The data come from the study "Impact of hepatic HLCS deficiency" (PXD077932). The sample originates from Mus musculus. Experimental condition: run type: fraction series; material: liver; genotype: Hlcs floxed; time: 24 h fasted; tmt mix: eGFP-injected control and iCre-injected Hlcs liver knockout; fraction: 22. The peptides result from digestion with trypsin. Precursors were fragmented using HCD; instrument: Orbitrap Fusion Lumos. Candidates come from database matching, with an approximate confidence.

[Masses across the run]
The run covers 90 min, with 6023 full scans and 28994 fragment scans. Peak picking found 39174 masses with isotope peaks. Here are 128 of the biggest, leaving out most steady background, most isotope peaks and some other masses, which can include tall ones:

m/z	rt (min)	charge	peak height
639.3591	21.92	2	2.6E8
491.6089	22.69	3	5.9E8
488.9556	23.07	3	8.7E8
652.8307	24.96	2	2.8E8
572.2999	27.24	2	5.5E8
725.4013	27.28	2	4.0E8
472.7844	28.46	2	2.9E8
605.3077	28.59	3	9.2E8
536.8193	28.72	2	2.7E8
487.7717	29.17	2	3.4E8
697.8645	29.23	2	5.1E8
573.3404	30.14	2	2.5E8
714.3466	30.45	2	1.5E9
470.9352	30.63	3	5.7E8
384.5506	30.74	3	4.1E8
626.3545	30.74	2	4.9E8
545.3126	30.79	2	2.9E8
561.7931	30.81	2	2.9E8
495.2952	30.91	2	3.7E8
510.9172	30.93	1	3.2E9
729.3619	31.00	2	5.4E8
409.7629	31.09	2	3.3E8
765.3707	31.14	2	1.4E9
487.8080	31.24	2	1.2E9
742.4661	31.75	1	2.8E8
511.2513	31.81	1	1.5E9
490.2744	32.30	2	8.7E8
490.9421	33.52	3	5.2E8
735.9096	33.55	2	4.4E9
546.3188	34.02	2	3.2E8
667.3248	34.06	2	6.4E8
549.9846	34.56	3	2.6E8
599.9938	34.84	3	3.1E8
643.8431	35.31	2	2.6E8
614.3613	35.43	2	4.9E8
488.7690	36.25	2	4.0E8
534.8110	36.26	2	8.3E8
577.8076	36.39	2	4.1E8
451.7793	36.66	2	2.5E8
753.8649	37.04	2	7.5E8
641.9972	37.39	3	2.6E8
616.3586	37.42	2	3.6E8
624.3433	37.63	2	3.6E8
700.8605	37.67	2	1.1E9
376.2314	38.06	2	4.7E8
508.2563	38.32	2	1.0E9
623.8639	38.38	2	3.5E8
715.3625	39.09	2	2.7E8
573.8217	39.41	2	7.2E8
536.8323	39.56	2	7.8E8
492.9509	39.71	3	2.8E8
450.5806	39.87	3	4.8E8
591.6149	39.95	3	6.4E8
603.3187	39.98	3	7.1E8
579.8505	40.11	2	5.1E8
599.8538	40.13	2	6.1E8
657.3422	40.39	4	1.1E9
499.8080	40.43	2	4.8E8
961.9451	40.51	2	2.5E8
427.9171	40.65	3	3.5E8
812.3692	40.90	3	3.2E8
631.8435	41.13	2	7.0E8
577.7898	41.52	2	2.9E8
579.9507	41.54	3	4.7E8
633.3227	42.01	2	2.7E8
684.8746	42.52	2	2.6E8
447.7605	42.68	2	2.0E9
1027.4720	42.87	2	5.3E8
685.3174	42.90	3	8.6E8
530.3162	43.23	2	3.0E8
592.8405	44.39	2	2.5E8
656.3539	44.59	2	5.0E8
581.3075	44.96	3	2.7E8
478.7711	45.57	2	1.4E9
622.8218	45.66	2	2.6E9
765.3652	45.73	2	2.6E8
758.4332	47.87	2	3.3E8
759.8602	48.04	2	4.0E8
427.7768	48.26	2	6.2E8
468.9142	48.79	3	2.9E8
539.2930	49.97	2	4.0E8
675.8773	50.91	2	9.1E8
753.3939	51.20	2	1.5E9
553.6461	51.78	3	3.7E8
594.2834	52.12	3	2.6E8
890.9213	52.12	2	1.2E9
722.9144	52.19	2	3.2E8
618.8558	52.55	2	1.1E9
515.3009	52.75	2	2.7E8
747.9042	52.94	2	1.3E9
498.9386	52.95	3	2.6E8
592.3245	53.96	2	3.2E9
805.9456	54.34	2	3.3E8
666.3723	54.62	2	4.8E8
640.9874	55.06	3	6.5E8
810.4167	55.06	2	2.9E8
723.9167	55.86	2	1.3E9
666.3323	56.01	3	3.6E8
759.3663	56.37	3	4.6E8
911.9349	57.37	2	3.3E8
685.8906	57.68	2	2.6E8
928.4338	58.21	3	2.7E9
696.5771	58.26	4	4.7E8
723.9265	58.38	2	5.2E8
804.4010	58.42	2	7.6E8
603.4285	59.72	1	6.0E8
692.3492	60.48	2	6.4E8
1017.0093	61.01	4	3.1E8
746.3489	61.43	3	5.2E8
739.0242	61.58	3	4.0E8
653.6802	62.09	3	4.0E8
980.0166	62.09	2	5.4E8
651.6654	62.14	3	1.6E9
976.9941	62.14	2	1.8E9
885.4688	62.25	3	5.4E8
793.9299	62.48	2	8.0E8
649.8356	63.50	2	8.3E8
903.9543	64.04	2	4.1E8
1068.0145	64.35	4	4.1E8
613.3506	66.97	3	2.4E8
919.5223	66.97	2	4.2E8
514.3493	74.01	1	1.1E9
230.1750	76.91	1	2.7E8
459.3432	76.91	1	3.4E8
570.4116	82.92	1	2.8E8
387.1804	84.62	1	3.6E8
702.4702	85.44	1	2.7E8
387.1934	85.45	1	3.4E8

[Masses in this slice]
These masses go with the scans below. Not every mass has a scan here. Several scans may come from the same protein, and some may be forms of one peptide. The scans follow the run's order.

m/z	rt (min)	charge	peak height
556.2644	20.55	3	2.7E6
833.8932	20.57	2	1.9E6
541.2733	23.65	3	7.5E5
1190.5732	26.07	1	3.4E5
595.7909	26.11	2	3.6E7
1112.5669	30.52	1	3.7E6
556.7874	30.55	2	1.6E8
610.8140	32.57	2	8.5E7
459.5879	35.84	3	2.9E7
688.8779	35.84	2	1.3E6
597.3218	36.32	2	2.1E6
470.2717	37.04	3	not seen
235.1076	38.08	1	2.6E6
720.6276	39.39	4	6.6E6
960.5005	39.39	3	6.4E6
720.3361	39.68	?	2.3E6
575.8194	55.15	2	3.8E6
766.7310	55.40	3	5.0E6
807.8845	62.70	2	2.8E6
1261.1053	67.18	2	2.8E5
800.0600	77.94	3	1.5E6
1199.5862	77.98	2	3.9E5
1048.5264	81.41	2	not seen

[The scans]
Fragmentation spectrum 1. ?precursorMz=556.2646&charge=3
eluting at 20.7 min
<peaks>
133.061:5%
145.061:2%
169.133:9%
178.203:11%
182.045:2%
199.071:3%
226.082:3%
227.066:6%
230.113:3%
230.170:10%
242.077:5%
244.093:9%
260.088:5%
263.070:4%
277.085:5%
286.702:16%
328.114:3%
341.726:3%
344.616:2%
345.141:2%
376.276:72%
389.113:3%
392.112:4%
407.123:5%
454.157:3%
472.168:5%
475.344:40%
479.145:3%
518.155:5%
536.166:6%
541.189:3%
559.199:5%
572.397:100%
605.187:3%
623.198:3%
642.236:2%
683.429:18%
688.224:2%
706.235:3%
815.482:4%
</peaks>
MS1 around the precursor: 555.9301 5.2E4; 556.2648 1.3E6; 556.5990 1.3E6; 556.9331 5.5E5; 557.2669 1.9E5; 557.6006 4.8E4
Peptide: GSDM[Oxidation]ESTQDQPVK[TMT6plex]
Certainty: high, 99%
From: Glycylpeptide N-tetradecanoyltransferase 1 (Nmt1, O70310)
Peak annotations:
m/z 145.06: b2
m/z 230.11: int. TQ
m/z 230.17: tag ion
m/z 242.08: b3-H2O
m/z 244.09: int. QD
m/z 260.09: b3
m/z 263.07: int. DM[Oxidation]
m/z 277.09: int. M[Oxidation]E
m/z 286.70: y3 2+
m/z 345.14: int. TQD
m/z 376.28: y1
m/z 389.11: b4-H2O
m/z 392.11: int. DM[Oxidation]E
m/z 407.12: b4
m/z 472.17: b5-CH4SO
m/z 475.34: y2
m/z 479.15: int. SDM[Oxidation]E
m/z 518.16: b5-H2O
m/z 536.17: b5
m/z 559.20: b6-CH4SO
m/z 572.40: y3
m/z 605.19: b6-H2O
m/z 623.20: b6
m/z 683.43: y4-NH3
m/z 706.24: b7-H2O
m/z 815.48: y5

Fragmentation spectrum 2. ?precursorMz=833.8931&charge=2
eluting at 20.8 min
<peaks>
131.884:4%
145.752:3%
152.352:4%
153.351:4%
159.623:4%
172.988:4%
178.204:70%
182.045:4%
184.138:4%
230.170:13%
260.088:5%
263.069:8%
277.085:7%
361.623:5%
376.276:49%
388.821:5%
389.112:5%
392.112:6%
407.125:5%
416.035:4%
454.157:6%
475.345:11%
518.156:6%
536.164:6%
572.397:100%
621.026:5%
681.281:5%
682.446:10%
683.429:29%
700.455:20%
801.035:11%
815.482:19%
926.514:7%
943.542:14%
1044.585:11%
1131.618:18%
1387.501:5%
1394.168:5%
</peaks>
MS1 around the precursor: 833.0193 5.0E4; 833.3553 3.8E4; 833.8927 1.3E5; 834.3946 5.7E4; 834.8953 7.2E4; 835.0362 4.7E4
Same neutral mass as scan 1, at another charge and at about the same time. The peaks in common include that scan's b3, b4, b5, y1, y2, y3 and y5.
Peptide: GSDM[Oxidation]ESTQDQPVK[TMT6plex]
Certainty: high, 99%
From: Glycylpeptide N-tetradecanoyltransferase 1 (Nmt1, O70310)
Peak annotations:
m/z 230.17: tag ion
m/z 260.09: b3
m/z 263.07: int. DM[Oxidation]
m/z 277.09: int. M[Oxidation]E
m/z 376.28: y1
m/z 389.11: b4-H2O
m/z 392.11: int. DM[Oxidation]E
m/z 407.13: b4
m/z 475.35: y2
m/z 518.16: b5-H2O
m/z 536.16: b5
m/z 572.40: y3
m/z 682.45: y4-H2O
m/z 683.43: y4-NH3
m/z 700.46: y4
m/z 815.48: y5
m/z 926.51: y6-NH3
m/z 943.54: y6
m/z 1044.59: y7
m/z 1131.62: y8

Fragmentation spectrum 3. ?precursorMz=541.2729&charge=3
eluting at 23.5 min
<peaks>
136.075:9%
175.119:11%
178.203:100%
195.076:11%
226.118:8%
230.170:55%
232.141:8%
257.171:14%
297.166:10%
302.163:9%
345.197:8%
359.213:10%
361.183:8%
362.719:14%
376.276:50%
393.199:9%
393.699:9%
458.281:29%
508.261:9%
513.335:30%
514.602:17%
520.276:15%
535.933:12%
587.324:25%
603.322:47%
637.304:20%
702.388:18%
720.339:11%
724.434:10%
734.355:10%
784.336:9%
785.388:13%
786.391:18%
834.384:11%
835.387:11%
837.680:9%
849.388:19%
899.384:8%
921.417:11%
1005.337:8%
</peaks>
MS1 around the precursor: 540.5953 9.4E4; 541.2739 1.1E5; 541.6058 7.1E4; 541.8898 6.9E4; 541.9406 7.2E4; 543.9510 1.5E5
Peptide: [TMT6plex]-DYEM[Oxidation]NPNHK[TMT6plex]
Certainty: high, 99%
From: SAFB-like transcription modulator (Sltm, Q8CH25)
Peak annotations:
m/z 136.08: Imm-Y
m/z 230.17: tag ion
m/z 257.17: y2 2+
m/z 345.20: b1
m/z 362.72: y4 2+
m/z 376.28: y1
m/z 508.26: b2
m/z 513.34: y2
m/z 637.30: b3
m/z 720.34: b4-CH4SO
m/z 724.43: y4
m/z 784.34: b4
m/z 834.38: b5-CH4SO
m/z 835.39: b5-CH4SO iso1

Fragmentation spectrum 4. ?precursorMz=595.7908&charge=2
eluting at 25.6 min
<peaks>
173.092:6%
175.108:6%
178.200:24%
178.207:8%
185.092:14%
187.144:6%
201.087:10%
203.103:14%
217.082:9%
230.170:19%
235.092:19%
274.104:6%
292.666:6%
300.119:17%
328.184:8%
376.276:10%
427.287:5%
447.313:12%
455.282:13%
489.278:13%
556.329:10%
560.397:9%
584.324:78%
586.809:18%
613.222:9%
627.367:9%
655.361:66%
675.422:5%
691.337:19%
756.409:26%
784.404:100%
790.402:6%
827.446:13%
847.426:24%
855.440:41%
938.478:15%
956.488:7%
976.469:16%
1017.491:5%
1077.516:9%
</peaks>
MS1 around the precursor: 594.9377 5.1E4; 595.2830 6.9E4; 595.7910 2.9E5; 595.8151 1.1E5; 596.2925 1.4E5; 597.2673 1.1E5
Peptide: [TMT6plex]-GPAEAEATTD
Certainty: high, 99%
From: Twinfilin-1 (Twf1, Q91YR1)
Peak annotations:
m/z 173.09: int. AT
m/z 175.11: int. TT-CO
m/z 185.09: int. TT-H2O
m/z 201.09: int. AE
m/z 203.10: int. TT
m/z 217.08: y2-H2O
m/z 230.17: tag ion
m/z 235.09: y2
m/z 427.29: a3
m/z 455.28: b3
m/z 556.33: a4
m/z 584.32: b4
m/z 627.37: a5
m/z 655.36: b5
m/z 756.41: a6
m/z 784.40: b6
m/z 827.45: a7
m/z 855.44: b7
m/z 938.48: b8-H2O
m/z 956.49: b8

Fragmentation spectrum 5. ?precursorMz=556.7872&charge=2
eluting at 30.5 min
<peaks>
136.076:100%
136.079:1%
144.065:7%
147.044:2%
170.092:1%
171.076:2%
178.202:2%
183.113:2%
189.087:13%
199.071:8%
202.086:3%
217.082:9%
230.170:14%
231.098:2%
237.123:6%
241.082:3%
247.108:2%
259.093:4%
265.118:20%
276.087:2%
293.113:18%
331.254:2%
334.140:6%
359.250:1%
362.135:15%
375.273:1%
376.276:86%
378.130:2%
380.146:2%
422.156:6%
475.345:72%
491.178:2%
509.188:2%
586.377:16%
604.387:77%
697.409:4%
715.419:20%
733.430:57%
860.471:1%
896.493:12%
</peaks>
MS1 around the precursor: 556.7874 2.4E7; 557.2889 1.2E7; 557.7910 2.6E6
Peptide: DTYEEVK[TMT6plex]
Certainty: high, 99%
From: Ethanolamine-phosphate cytidylyltransferase (Pcyt2, Q922E4)
Peak annotations:
m/z 136.08: Imm-Y
m/z 189.09: a2
m/z 199.07: b2-H2O
m/z 217.08: b2
m/z 230.17: tag ion
m/z 231.10: int. EE-CO
m/z 237.12: int. TY-CO
m/z 241.08: int. EE-H2O
m/z 247.11: int. TY-H2O
m/z 259.09: int. EE
m/z 265.12: int. TY
m/z 293.11: int. YE
m/z 359.25: y1-NH3
m/z 362.14: b3-H2O
m/z 376.28: y1
m/z 380.15: b3
m/z 422.16: int. YEE
m/z 475.35: y2
m/z 491.18: b4-H2O
m/z 509.19: b4
m/z 586.38: y3-H2O
m/z 604.39: y3
m/z 715.42: y4-H2O
m/z 733.43: y4
m/z 896.49: y5

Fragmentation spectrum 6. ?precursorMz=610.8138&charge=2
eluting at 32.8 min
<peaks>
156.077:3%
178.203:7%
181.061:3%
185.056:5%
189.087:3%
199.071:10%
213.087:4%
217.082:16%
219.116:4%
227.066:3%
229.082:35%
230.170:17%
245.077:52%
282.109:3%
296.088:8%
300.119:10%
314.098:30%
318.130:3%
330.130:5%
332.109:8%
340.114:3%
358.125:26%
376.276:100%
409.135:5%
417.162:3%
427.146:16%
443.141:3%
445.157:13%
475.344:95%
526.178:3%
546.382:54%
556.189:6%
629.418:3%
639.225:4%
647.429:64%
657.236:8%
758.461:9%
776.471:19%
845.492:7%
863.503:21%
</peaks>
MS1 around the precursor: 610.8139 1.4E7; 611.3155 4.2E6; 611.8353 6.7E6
Peptide: [Acetyl]-ADESETAVK[TMT6plex]
Certainty: high, 99%
From: Glycylpeptide N-tetradecanoyltransferase 1 (Nmt1, O70310)
Peak annotations:
m/z 189.09: int. ES-CO
m/z 199.07: int. ES-H2O
m/z 217.08: int. ES
m/z 227.07: int. DE-H2O
m/z 229.08: b2
m/z 230.17: tag ion
m/z 245.08: int. DE
m/z 300.12: int. SET-H2O
m/z 314.10: int. DES-H2O
m/z 318.13: int. SET
m/z 330.13: a3
m/z 332.11: int. DES
m/z 340.11: b3-H2O
m/z 358.13: b3
m/z 376.28: y1
m/z 417.16: a4
m/z 427.15: b4-H2O
m/z 445.16: b4
m/z 475.34: y2
m/z 546.38: y3
m/z 556.19: b5-H2O
m/z 629.42: y4-H2O
m/z 647.43: y4
m/z 657.24: b6-H2O
m/z 758.46: y5-H2O
m/z 776.47: y5
m/z 845.49: y6-H2O
m/z 863.50: y6

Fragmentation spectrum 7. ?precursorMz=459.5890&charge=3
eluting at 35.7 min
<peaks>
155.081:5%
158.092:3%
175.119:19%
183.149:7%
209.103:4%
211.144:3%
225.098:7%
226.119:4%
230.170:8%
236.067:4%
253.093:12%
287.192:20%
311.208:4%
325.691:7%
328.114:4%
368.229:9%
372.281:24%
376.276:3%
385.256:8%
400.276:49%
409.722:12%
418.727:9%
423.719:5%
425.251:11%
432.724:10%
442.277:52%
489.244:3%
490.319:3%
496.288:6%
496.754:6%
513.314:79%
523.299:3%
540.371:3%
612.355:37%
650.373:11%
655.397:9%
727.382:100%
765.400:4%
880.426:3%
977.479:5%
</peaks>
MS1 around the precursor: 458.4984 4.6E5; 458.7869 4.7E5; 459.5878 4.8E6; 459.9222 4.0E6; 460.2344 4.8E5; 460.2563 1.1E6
Peptide: [TMT6plex]-GLPDDHAGPIR
Certainty: high, 99%
From: Alanyl-tRNA editing protein Aarsd1 (Aarsd1, Q3THG9)
Peak annotations:
m/z 155.08: int. GP
m/z 158.09: y1-NH3
m/z 175.12: y1
m/z 183.15: int. LP-CO
m/z 209.10: int. HA
m/z 211.14: int. LP
m/z 225.10: int. DH-CO
m/z 226.12: int. AGP
m/z 230.17: tag ion
m/z 253.09: int. DH
m/z 287.19: b1
m/z 325.69: y6 2+
m/z 328.11: int. PDD
m/z 368.23: y3-NH3
m/z 372.28: a2
m/z 385.26: y3
m/z 400.28: b2
m/z 423.72: b6-H2O 2+
m/z 425.25: y4-NH3
m/z 432.72: b6 2+
m/z 442.28: y4
m/z 489.24: y9 2+
m/z 496.29: y5-NH3
m/z 496.75: b8 2+
m/z 513.31: y5
m/z 612.36: b4
m/z 650.37: y6
m/z 727.38: b5
m/z 765.40: y7
m/z 880.43: y8
m/z 977.48: y9

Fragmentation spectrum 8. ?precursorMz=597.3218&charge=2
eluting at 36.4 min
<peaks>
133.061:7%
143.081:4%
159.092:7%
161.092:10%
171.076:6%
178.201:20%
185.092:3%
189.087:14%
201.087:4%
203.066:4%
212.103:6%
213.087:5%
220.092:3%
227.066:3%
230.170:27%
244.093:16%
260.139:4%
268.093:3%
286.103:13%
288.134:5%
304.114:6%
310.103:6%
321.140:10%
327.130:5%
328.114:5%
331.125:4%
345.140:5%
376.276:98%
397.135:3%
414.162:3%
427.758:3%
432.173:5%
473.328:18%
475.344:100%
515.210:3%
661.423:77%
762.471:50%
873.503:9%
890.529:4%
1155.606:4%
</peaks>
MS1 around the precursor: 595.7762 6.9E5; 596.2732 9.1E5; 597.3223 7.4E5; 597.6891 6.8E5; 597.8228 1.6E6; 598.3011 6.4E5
Peptide: TSDQTWVK[TMT6plex]
Certainty: high, 99%
From: Cytoplasmic dynein 1 heavy chain 1 (Dync1h1, Q9JHU4)
Peak annotations:
m/z 159.09: Imm-W
m/z 161.09: a2
m/z 171.08: b2-H2O
m/z 189.09: b2
m/z 203.07: int. SD
m/z 230.17: tag ion
m/z 244.09: int. DQ
m/z 260.14: int. TW-CO
m/z 286.10: b3-H2O
m/z 288.13: int. TW
m/z 304.11: b3
m/z 327.13: int. DQT-H2O
m/z 331.13: int. SDQ
m/z 345.14: int. DQT
m/z 376.28: y1
m/z 414.16: b4-H2O
m/z 432.17: b4
m/z 475.34: y2
m/z 515.21: b5-H2O
m/z 661.42: y3
m/z 762.47: y4
m/z 873.50: y5-NH3
m/z 890.53: y5

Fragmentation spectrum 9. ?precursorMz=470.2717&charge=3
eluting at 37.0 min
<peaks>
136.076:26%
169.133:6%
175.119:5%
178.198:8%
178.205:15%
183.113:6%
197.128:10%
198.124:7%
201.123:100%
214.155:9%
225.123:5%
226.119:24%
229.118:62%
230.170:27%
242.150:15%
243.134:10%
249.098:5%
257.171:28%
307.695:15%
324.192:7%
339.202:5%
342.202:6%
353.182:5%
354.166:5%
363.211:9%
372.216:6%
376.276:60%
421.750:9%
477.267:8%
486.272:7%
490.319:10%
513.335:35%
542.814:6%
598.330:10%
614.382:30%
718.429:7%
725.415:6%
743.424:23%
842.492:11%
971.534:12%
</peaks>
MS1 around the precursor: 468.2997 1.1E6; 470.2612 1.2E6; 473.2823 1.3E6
Peptide: VPQIEVETHK[TMT6plex]
Certainty: high, 99%
From: Cytoplasmic dynein 1 heavy chain 1 (Dync1h1, Q9JHU4)
Peak annotations:
m/z 169.13: a2
m/z 197.13: b2
m/z 198.12: int. PQ-CO
m/z 201.12: int. EV-CO
m/z 214.16: int. QI-CO
m/z 225.12: int. IE-H2O
m/z 226.12: int. PQ
m/z 229.12: int. EV
m/z 230.17: tag ion
m/z 242.15: int. QI
m/z 243.13: int. IE
m/z 257.17: y2 2+
m/z 307.70: y3 2+
m/z 324.19: int. IEV-H2O
m/z 339.20: int. PQI
m/z 342.20: int. IEV
m/z 363.21: y4-H2O 2+
m/z 372.22: y4 2+
m/z 376.28: y1
m/z 421.75: y5 2+
m/z 477.27: y6-H2O 2+
m/z 486.27: y6 2+
m/z 513.34: y2
m/z 542.81: y7 2+
m/z 598.33: y8-NH3 2+
m/z 614.38: y3
m/z 725.42: y4-H2O
m/z 743.42: y4
m/z 842.49: y5
m/z 971.53: y6

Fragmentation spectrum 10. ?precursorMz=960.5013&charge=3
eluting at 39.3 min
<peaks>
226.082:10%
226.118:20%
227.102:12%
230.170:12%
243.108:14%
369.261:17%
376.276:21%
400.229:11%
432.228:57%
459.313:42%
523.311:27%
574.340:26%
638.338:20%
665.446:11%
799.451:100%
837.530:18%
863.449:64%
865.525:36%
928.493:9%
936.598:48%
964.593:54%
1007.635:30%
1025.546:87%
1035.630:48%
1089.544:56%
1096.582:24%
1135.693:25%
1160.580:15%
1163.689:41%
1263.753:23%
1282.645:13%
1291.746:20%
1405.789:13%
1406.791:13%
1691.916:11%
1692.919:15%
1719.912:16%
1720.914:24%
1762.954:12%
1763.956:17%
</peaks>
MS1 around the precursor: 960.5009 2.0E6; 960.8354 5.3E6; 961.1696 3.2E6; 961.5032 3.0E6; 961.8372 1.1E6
Peptide: VLRPQVTAVAQQNQGEAPEPQDM[Oxidation]K[TMT6plex]
Certainty: high, 99%
From: Cytoplasmic dynein 1 heavy chain 1 (Dync1h1, Q9JHU4)
Peak annotations:
m/z 226.12: int. PQ
m/z 227.10: int. PE
m/z 230.17: tag ion
m/z 243.11: int. QN
m/z 369.26: b3
m/z 376.28: y1
m/z 400.23: y5-CH4SO 2+
m/z 432.23: y5 2+
m/z 459.31: y2-CH4SO
m/z 523.31: y2
m/z 574.34: y3-CH4SO
m/z 638.34: y3
m/z 799.45: y5-CH4SO
m/z 837.53: a8
m/z 863.45: y5
m/z 865.53: b8
m/z 928.49: y6-CH4SO
m/z 936.60: a9
m/z 964.59: b9
m/z 1007.64: a10
m/z 1025.55: y7-CH4SO
m/z 1035.63: b10
m/z 1089.54: y7
m/z 1096.58: y8-CH4SO
m/z 1135.69: a11
m/z 1160.58: y8
m/z 1163.69: b11
m/z 1263.75: a12
m/z 1282.65: y10-CH4SO
m/z 1291.75: b12
m/z 1405.79: b13
m/z 1406.79: b13 iso1
m/z 1691.92: a16
m/z 1692.92: a16 iso1
m/z 1719.91: b16
m/z 1720.91: b16 iso1

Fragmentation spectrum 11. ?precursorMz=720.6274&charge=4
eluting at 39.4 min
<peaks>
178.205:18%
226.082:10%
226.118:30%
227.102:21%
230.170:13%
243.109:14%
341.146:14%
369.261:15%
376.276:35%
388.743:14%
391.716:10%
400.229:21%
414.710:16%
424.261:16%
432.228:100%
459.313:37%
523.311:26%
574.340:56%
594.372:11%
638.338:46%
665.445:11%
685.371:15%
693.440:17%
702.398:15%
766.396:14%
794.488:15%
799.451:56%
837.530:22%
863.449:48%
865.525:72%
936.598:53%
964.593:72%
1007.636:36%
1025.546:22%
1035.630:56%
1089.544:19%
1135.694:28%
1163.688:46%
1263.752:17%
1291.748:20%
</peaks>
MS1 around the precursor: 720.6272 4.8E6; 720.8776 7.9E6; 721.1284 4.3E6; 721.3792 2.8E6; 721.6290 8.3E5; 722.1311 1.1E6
The same neutral mass as scan 10, at another charge and at about the same time. The peaks in common include scan 10's b11, b12, y1, y2, y3, y5, y5 2+ and y7.
Peptide: VLRPQVTAVAQQNQGEAPEPQDM[Oxidation]K[TMT6plex]
Certainty: high, 99%
From: Cytoplasmic dynein 1 heavy chain 1 (Dync1h1, Q9JHU4)
Peak annotations:
m/z 226.12: int. PQ
m/z 227.10: int. PE
m/z 230.17: tag ion
m/z 243.11: int. QN
m/z 341.15: int. PQD
m/z 369.26: b3
m/z 376.28: y1
m/z 388.74: b7-H2O 2+
m/z 400.23: y5-CH4SO 2+
m/z 424.26: b8-H2O 2+
m/z 432.23: y5 2+
m/z 459.31: y2-CH4SO
m/z 523.31: y2
m/z 574.34: y3-CH4SO
m/z 594.37: b5
m/z 638.34: y3
m/z 665.45: a6
m/z 693.44: b6
m/z 702.40: y4-CH4SO
m/z 766.40: y4
m/z 794.49: b7
m/z 799.45: y5-CH4SO
m/z 837.53: a8
m/z 863.45: y5
m/z 865.53: b8
m/z 936.60: a9
m/z 964.59: b9
m/z 1007.64: a10
m/z 1025.55: y7-CH4SO
m/z 1035.63: b10
m/z 1089.54: y7
m/z 1135.69: a11
m/z 1163.69: b11
m/z 1263.75: a12
m/z 1291.75: b12

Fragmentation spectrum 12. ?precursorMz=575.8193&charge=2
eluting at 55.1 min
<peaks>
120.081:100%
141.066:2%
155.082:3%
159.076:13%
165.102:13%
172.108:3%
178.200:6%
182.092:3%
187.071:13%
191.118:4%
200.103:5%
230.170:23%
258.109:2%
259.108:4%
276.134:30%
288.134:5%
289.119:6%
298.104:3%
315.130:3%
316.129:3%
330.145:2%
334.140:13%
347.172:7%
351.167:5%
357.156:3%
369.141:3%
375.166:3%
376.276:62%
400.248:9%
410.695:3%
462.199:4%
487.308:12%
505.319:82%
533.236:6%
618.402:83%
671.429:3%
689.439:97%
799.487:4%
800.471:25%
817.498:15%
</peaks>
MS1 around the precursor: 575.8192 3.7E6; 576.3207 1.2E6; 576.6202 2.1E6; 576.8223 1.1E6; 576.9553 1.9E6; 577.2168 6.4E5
Peptide: DAFQALEK[TMT6plex]
Certainty: high, 99%
From: Twinfilin-1 (Twf1, Q91YR1)
Peak annotations:
m/z 120.08: Imm-F
m/z 159.08: a2
m/z 172.11: int. QA-CO
m/z 187.07: b2
m/z 200.10: int. QA
m/z 230.17: tag ion
m/z 276.13: int. FQ
m/z 316.13: b3-H2O
m/z 334.14: b3
m/z 347.17: int. AFQ
m/z 376.28: y1
m/z 400.25: y5-H2O 2+
m/z 462.20: b4
m/z 487.31: y2-H2O
m/z 505.32: y2
m/z 533.24: b5
m/z 618.40: y3
m/z 671.43: y4-H2O
m/z 689.44: y4
m/z 799.49: y5-H2O
m/z 800.47: y5-NH3
m/z 817.50: y5

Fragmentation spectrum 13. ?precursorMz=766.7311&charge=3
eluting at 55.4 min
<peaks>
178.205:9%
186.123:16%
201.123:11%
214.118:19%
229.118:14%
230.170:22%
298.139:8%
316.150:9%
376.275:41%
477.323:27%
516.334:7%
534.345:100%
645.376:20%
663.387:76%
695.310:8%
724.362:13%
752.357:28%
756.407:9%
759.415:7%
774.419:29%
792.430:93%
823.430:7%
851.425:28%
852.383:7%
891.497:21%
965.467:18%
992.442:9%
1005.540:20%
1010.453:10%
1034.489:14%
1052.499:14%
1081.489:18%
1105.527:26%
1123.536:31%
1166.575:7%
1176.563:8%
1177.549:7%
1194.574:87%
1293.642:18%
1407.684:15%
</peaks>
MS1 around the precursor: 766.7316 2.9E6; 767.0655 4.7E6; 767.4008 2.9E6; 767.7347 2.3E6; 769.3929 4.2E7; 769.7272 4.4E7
Peptide: IDSIADHVNSAAVNVEEGTK[TMT6plex]
Certainty: high, 99%
From: Syntaxin-17 (Stx17, Q9D0I4)
Peak annotations:
m/z 186.12: int. VN-CO
m/z 201.12: a2
m/z 214.12: int. VN
m/z 229.12: b2
m/z 230.17: tag ion
m/z 298.14: b3-H2O
m/z 316.15: b3
m/z 376.28: y1
m/z 477.32: y2
m/z 516.33: y3-H2O
m/z 534.35: y3
m/z 645.38: y4-H2O
m/z 663.39: y4
m/z 724.36: a7
m/z 752.36: b7
m/z 774.42: y5-H2O
m/z 792.43: y5
m/z 823.43: a8
m/z 851.43: b8
m/z 891.50: y6
m/z 965.47: b9
m/z 1005.54: y7
m/z 1034.49: b10-H2O
m/z 1052.50: b10
m/z 1105.53: b11-H2O
m/z 1123.54: b11
m/z 1166.58: a12
m/z 1176.56: b12-H2O
m/z 1177.55: b12-NH3
m/z 1194.57: b12
m/z 1293.64: b13
m/z 1407.68: b14

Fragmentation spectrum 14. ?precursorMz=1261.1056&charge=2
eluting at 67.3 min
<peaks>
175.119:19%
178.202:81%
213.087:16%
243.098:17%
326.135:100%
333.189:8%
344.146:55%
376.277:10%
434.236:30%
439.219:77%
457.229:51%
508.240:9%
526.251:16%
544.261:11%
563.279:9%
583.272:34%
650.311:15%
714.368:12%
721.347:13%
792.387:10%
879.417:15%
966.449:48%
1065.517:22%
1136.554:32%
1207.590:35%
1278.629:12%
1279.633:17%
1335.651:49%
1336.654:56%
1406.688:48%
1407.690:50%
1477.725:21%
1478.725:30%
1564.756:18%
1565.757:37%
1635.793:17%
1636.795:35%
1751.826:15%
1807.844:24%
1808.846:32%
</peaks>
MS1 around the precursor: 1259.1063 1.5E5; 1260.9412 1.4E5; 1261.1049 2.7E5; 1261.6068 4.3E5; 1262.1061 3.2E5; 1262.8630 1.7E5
Peptide: [Acetyl]-AETLSGLGDASAAGAAAVSSAASETGTR
Certainty: high, 99%
From: Scaffold attachment factor B1 (Safb, D3YXK2)
Peak annotations:
m/z 175.12: y1
m/z 243.10: b2
m/z 326.14: b3-H2O
m/z 333.19: y3
m/z 344.15: b3
m/z 434.24: y4
m/z 439.22: b4-H2O
m/z 457.23: b4
m/z 526.25: b5-H2O
m/z 544.26: b5
m/z 563.28: y5
m/z 583.27: b6-H2O
m/z 650.31: y6
m/z 714.37: b7
m/z 721.35: y7
m/z 792.39: y8
m/z 879.42: y9
m/z 966.45: y10
m/z 1065.52: y11
m/z 1136.55: y12
m/z 1207.59: y13
m/z 1278.63: y14
m/z 1279.63: y14 iso1
m/z 1335.65: y15
m/z 1336.65: y15 iso1
m/z 1406.69: y16
m/z 1407.69: y16 iso1
m/z 1477.73: y17
m/z 1478.73: y17 iso1
m/z 1564.76: y18
m/z 1635.79: y19
m/z 1807.84: y21
m/z 1808.85: y21 iso1

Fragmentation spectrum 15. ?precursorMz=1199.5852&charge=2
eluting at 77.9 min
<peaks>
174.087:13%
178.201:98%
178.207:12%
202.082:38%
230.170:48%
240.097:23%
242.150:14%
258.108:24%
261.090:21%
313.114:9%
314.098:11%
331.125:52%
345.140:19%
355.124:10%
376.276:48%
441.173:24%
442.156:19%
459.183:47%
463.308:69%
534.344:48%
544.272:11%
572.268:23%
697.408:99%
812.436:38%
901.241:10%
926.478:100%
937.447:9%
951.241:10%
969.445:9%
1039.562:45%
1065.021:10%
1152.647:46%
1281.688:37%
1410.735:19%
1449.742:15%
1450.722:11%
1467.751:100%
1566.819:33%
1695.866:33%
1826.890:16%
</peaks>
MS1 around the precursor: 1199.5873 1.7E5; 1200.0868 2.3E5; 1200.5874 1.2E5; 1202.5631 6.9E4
Peptide: NSEQIMEVGEELINDYASK[TMT6plex]
Certainty: high, 99%
From: ER membrane protein complex subunit 2 (Emc2, Q9CRD2)
Peak annotations:
m/z 174.09: a2
m/z 202.08: b2
m/z 230.17: tag ion
m/z 240.10: int. EQ-H2O
m/z 242.15: int. QI
m/z 258.11: int. EQ
m/z 261.09: int. ME
m/z 313.11: b3-H2O
m/z 314.10: b3-NH3
m/z 331.13: b3
m/z 345.14: int. SEQ
m/z 376.28: y1
m/z 441.17: b4-H2O
m/z 442.16: b4-NH3
m/z 459.18: b4
m/z 463.31: y2
m/z 534.34: y3
m/z 544.27: a5
m/z 572.27: b5
m/z 697.41: y4
m/z 812.44: y5
m/z 926.48: y6
m/z 1039.56: y7
m/z 1152.65: y8
m/z 1281.69: y9
m/z 1410.74: y10
m/z 1449.74: y11-H2O
m/z 1450.72: y11-NH3
m/z 1467.75: y11
m/z 1566.82: y12
m/z 1695.87: y13
m/z 1826.89: y14

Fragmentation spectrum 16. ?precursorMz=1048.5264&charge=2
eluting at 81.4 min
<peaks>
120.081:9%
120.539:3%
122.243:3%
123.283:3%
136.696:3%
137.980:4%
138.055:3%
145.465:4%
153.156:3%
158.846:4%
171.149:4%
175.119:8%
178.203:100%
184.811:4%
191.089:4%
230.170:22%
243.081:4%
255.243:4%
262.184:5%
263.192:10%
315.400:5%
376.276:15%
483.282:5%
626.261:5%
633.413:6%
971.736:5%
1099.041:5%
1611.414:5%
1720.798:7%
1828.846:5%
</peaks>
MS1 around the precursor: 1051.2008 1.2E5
Peptide: unknown

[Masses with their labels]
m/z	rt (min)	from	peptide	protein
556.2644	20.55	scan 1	GSDM[Oxidation]ESTQDQPVK[TMT6plex]	Nmt1
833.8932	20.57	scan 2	GSDM[Oxidation]ESTQDQPVK[TMT6plex]	Nmt1
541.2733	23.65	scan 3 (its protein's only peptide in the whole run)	[TMT6plex]-DYEM[Oxidation]NPNHK[TMT6plex]	Sltm (rests on one peptide)
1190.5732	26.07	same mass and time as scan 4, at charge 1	[TMT6plex]-GPAEAEATTD	Twf1
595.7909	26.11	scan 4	[TMT6plex]-GPAEAEATTD	Twf1
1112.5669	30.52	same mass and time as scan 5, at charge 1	DTYEEVK[TMT6plex]	Pcyt2
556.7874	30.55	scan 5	DTYEEVK[TMT6plex]	Pcyt2
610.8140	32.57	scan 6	[Acetyl]-ADESETAVK[TMT6plex]	Nmt1
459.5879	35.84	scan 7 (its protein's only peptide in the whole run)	[TMT6plex]-GLPDDHAGPIR	Aarsd1 (rests on one peptide)
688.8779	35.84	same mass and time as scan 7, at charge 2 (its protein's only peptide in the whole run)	[TMT6plex]-GLPDDHAGPIR	Aarsd1 (rests on one peptide)
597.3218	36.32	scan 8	TSDQTWVK[TMT6plex]	Dync1h1
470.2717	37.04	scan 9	VPQIEVETHK[TMT6plex]	Dync1h1
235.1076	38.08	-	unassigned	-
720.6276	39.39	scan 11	VLRPQVTAVAQQNQGEAPEPQDM[Oxidation]K[TMT6plex]	Dync1h1
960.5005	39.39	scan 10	VLRPQVTAVAQQNQGEAPEPQDM[Oxidation]K[TMT6plex]	Dync1h1
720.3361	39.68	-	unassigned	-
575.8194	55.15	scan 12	DAFQALEK[TMT6plex]	Twf1
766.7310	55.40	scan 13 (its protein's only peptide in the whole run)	IDSIADHVNSAAVNVEEGTK[TMT6plex]	Stx17 (rests on one peptide)
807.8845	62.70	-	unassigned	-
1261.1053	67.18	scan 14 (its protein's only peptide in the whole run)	[Acetyl]-AETLSGLGDASAAGAAAVSSAASETGTR	Safb (rests on one peptide)
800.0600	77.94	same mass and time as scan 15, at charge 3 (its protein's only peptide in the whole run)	NSEQIMEVGEELINDYASK[TMT6plex]	Emc2 (rests on one peptide)
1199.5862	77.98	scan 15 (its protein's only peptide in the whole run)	NSEQIMEVGEELINDYASK[TMT6plex]	Emc2 (rests on one peptide)
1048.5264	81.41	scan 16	unassigned	-

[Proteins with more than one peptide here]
- Scans 1, 2 and 6: 2 peptides of Glycylpeptide N-tetradecanoyltransferase 1 (Nmt1, O70310). These scans cover residues 2-10 and 68-80 of its 496 residues.
- Scans 4 and 12: 2 peptides of Twinfilin-1 (Twf1, Q91YR1). These scans cover residues 185-192 and 341-350 of its 350 residues.
- Scans 8, 9, 10 and 11: 3 peptides of Cytoplasmic dynein 1 heavy chain 1 (Dync1h1, Q9JHU4). These scans cover residues 481-504, 2550-2559 and 2693-2700 of its 4644 residues.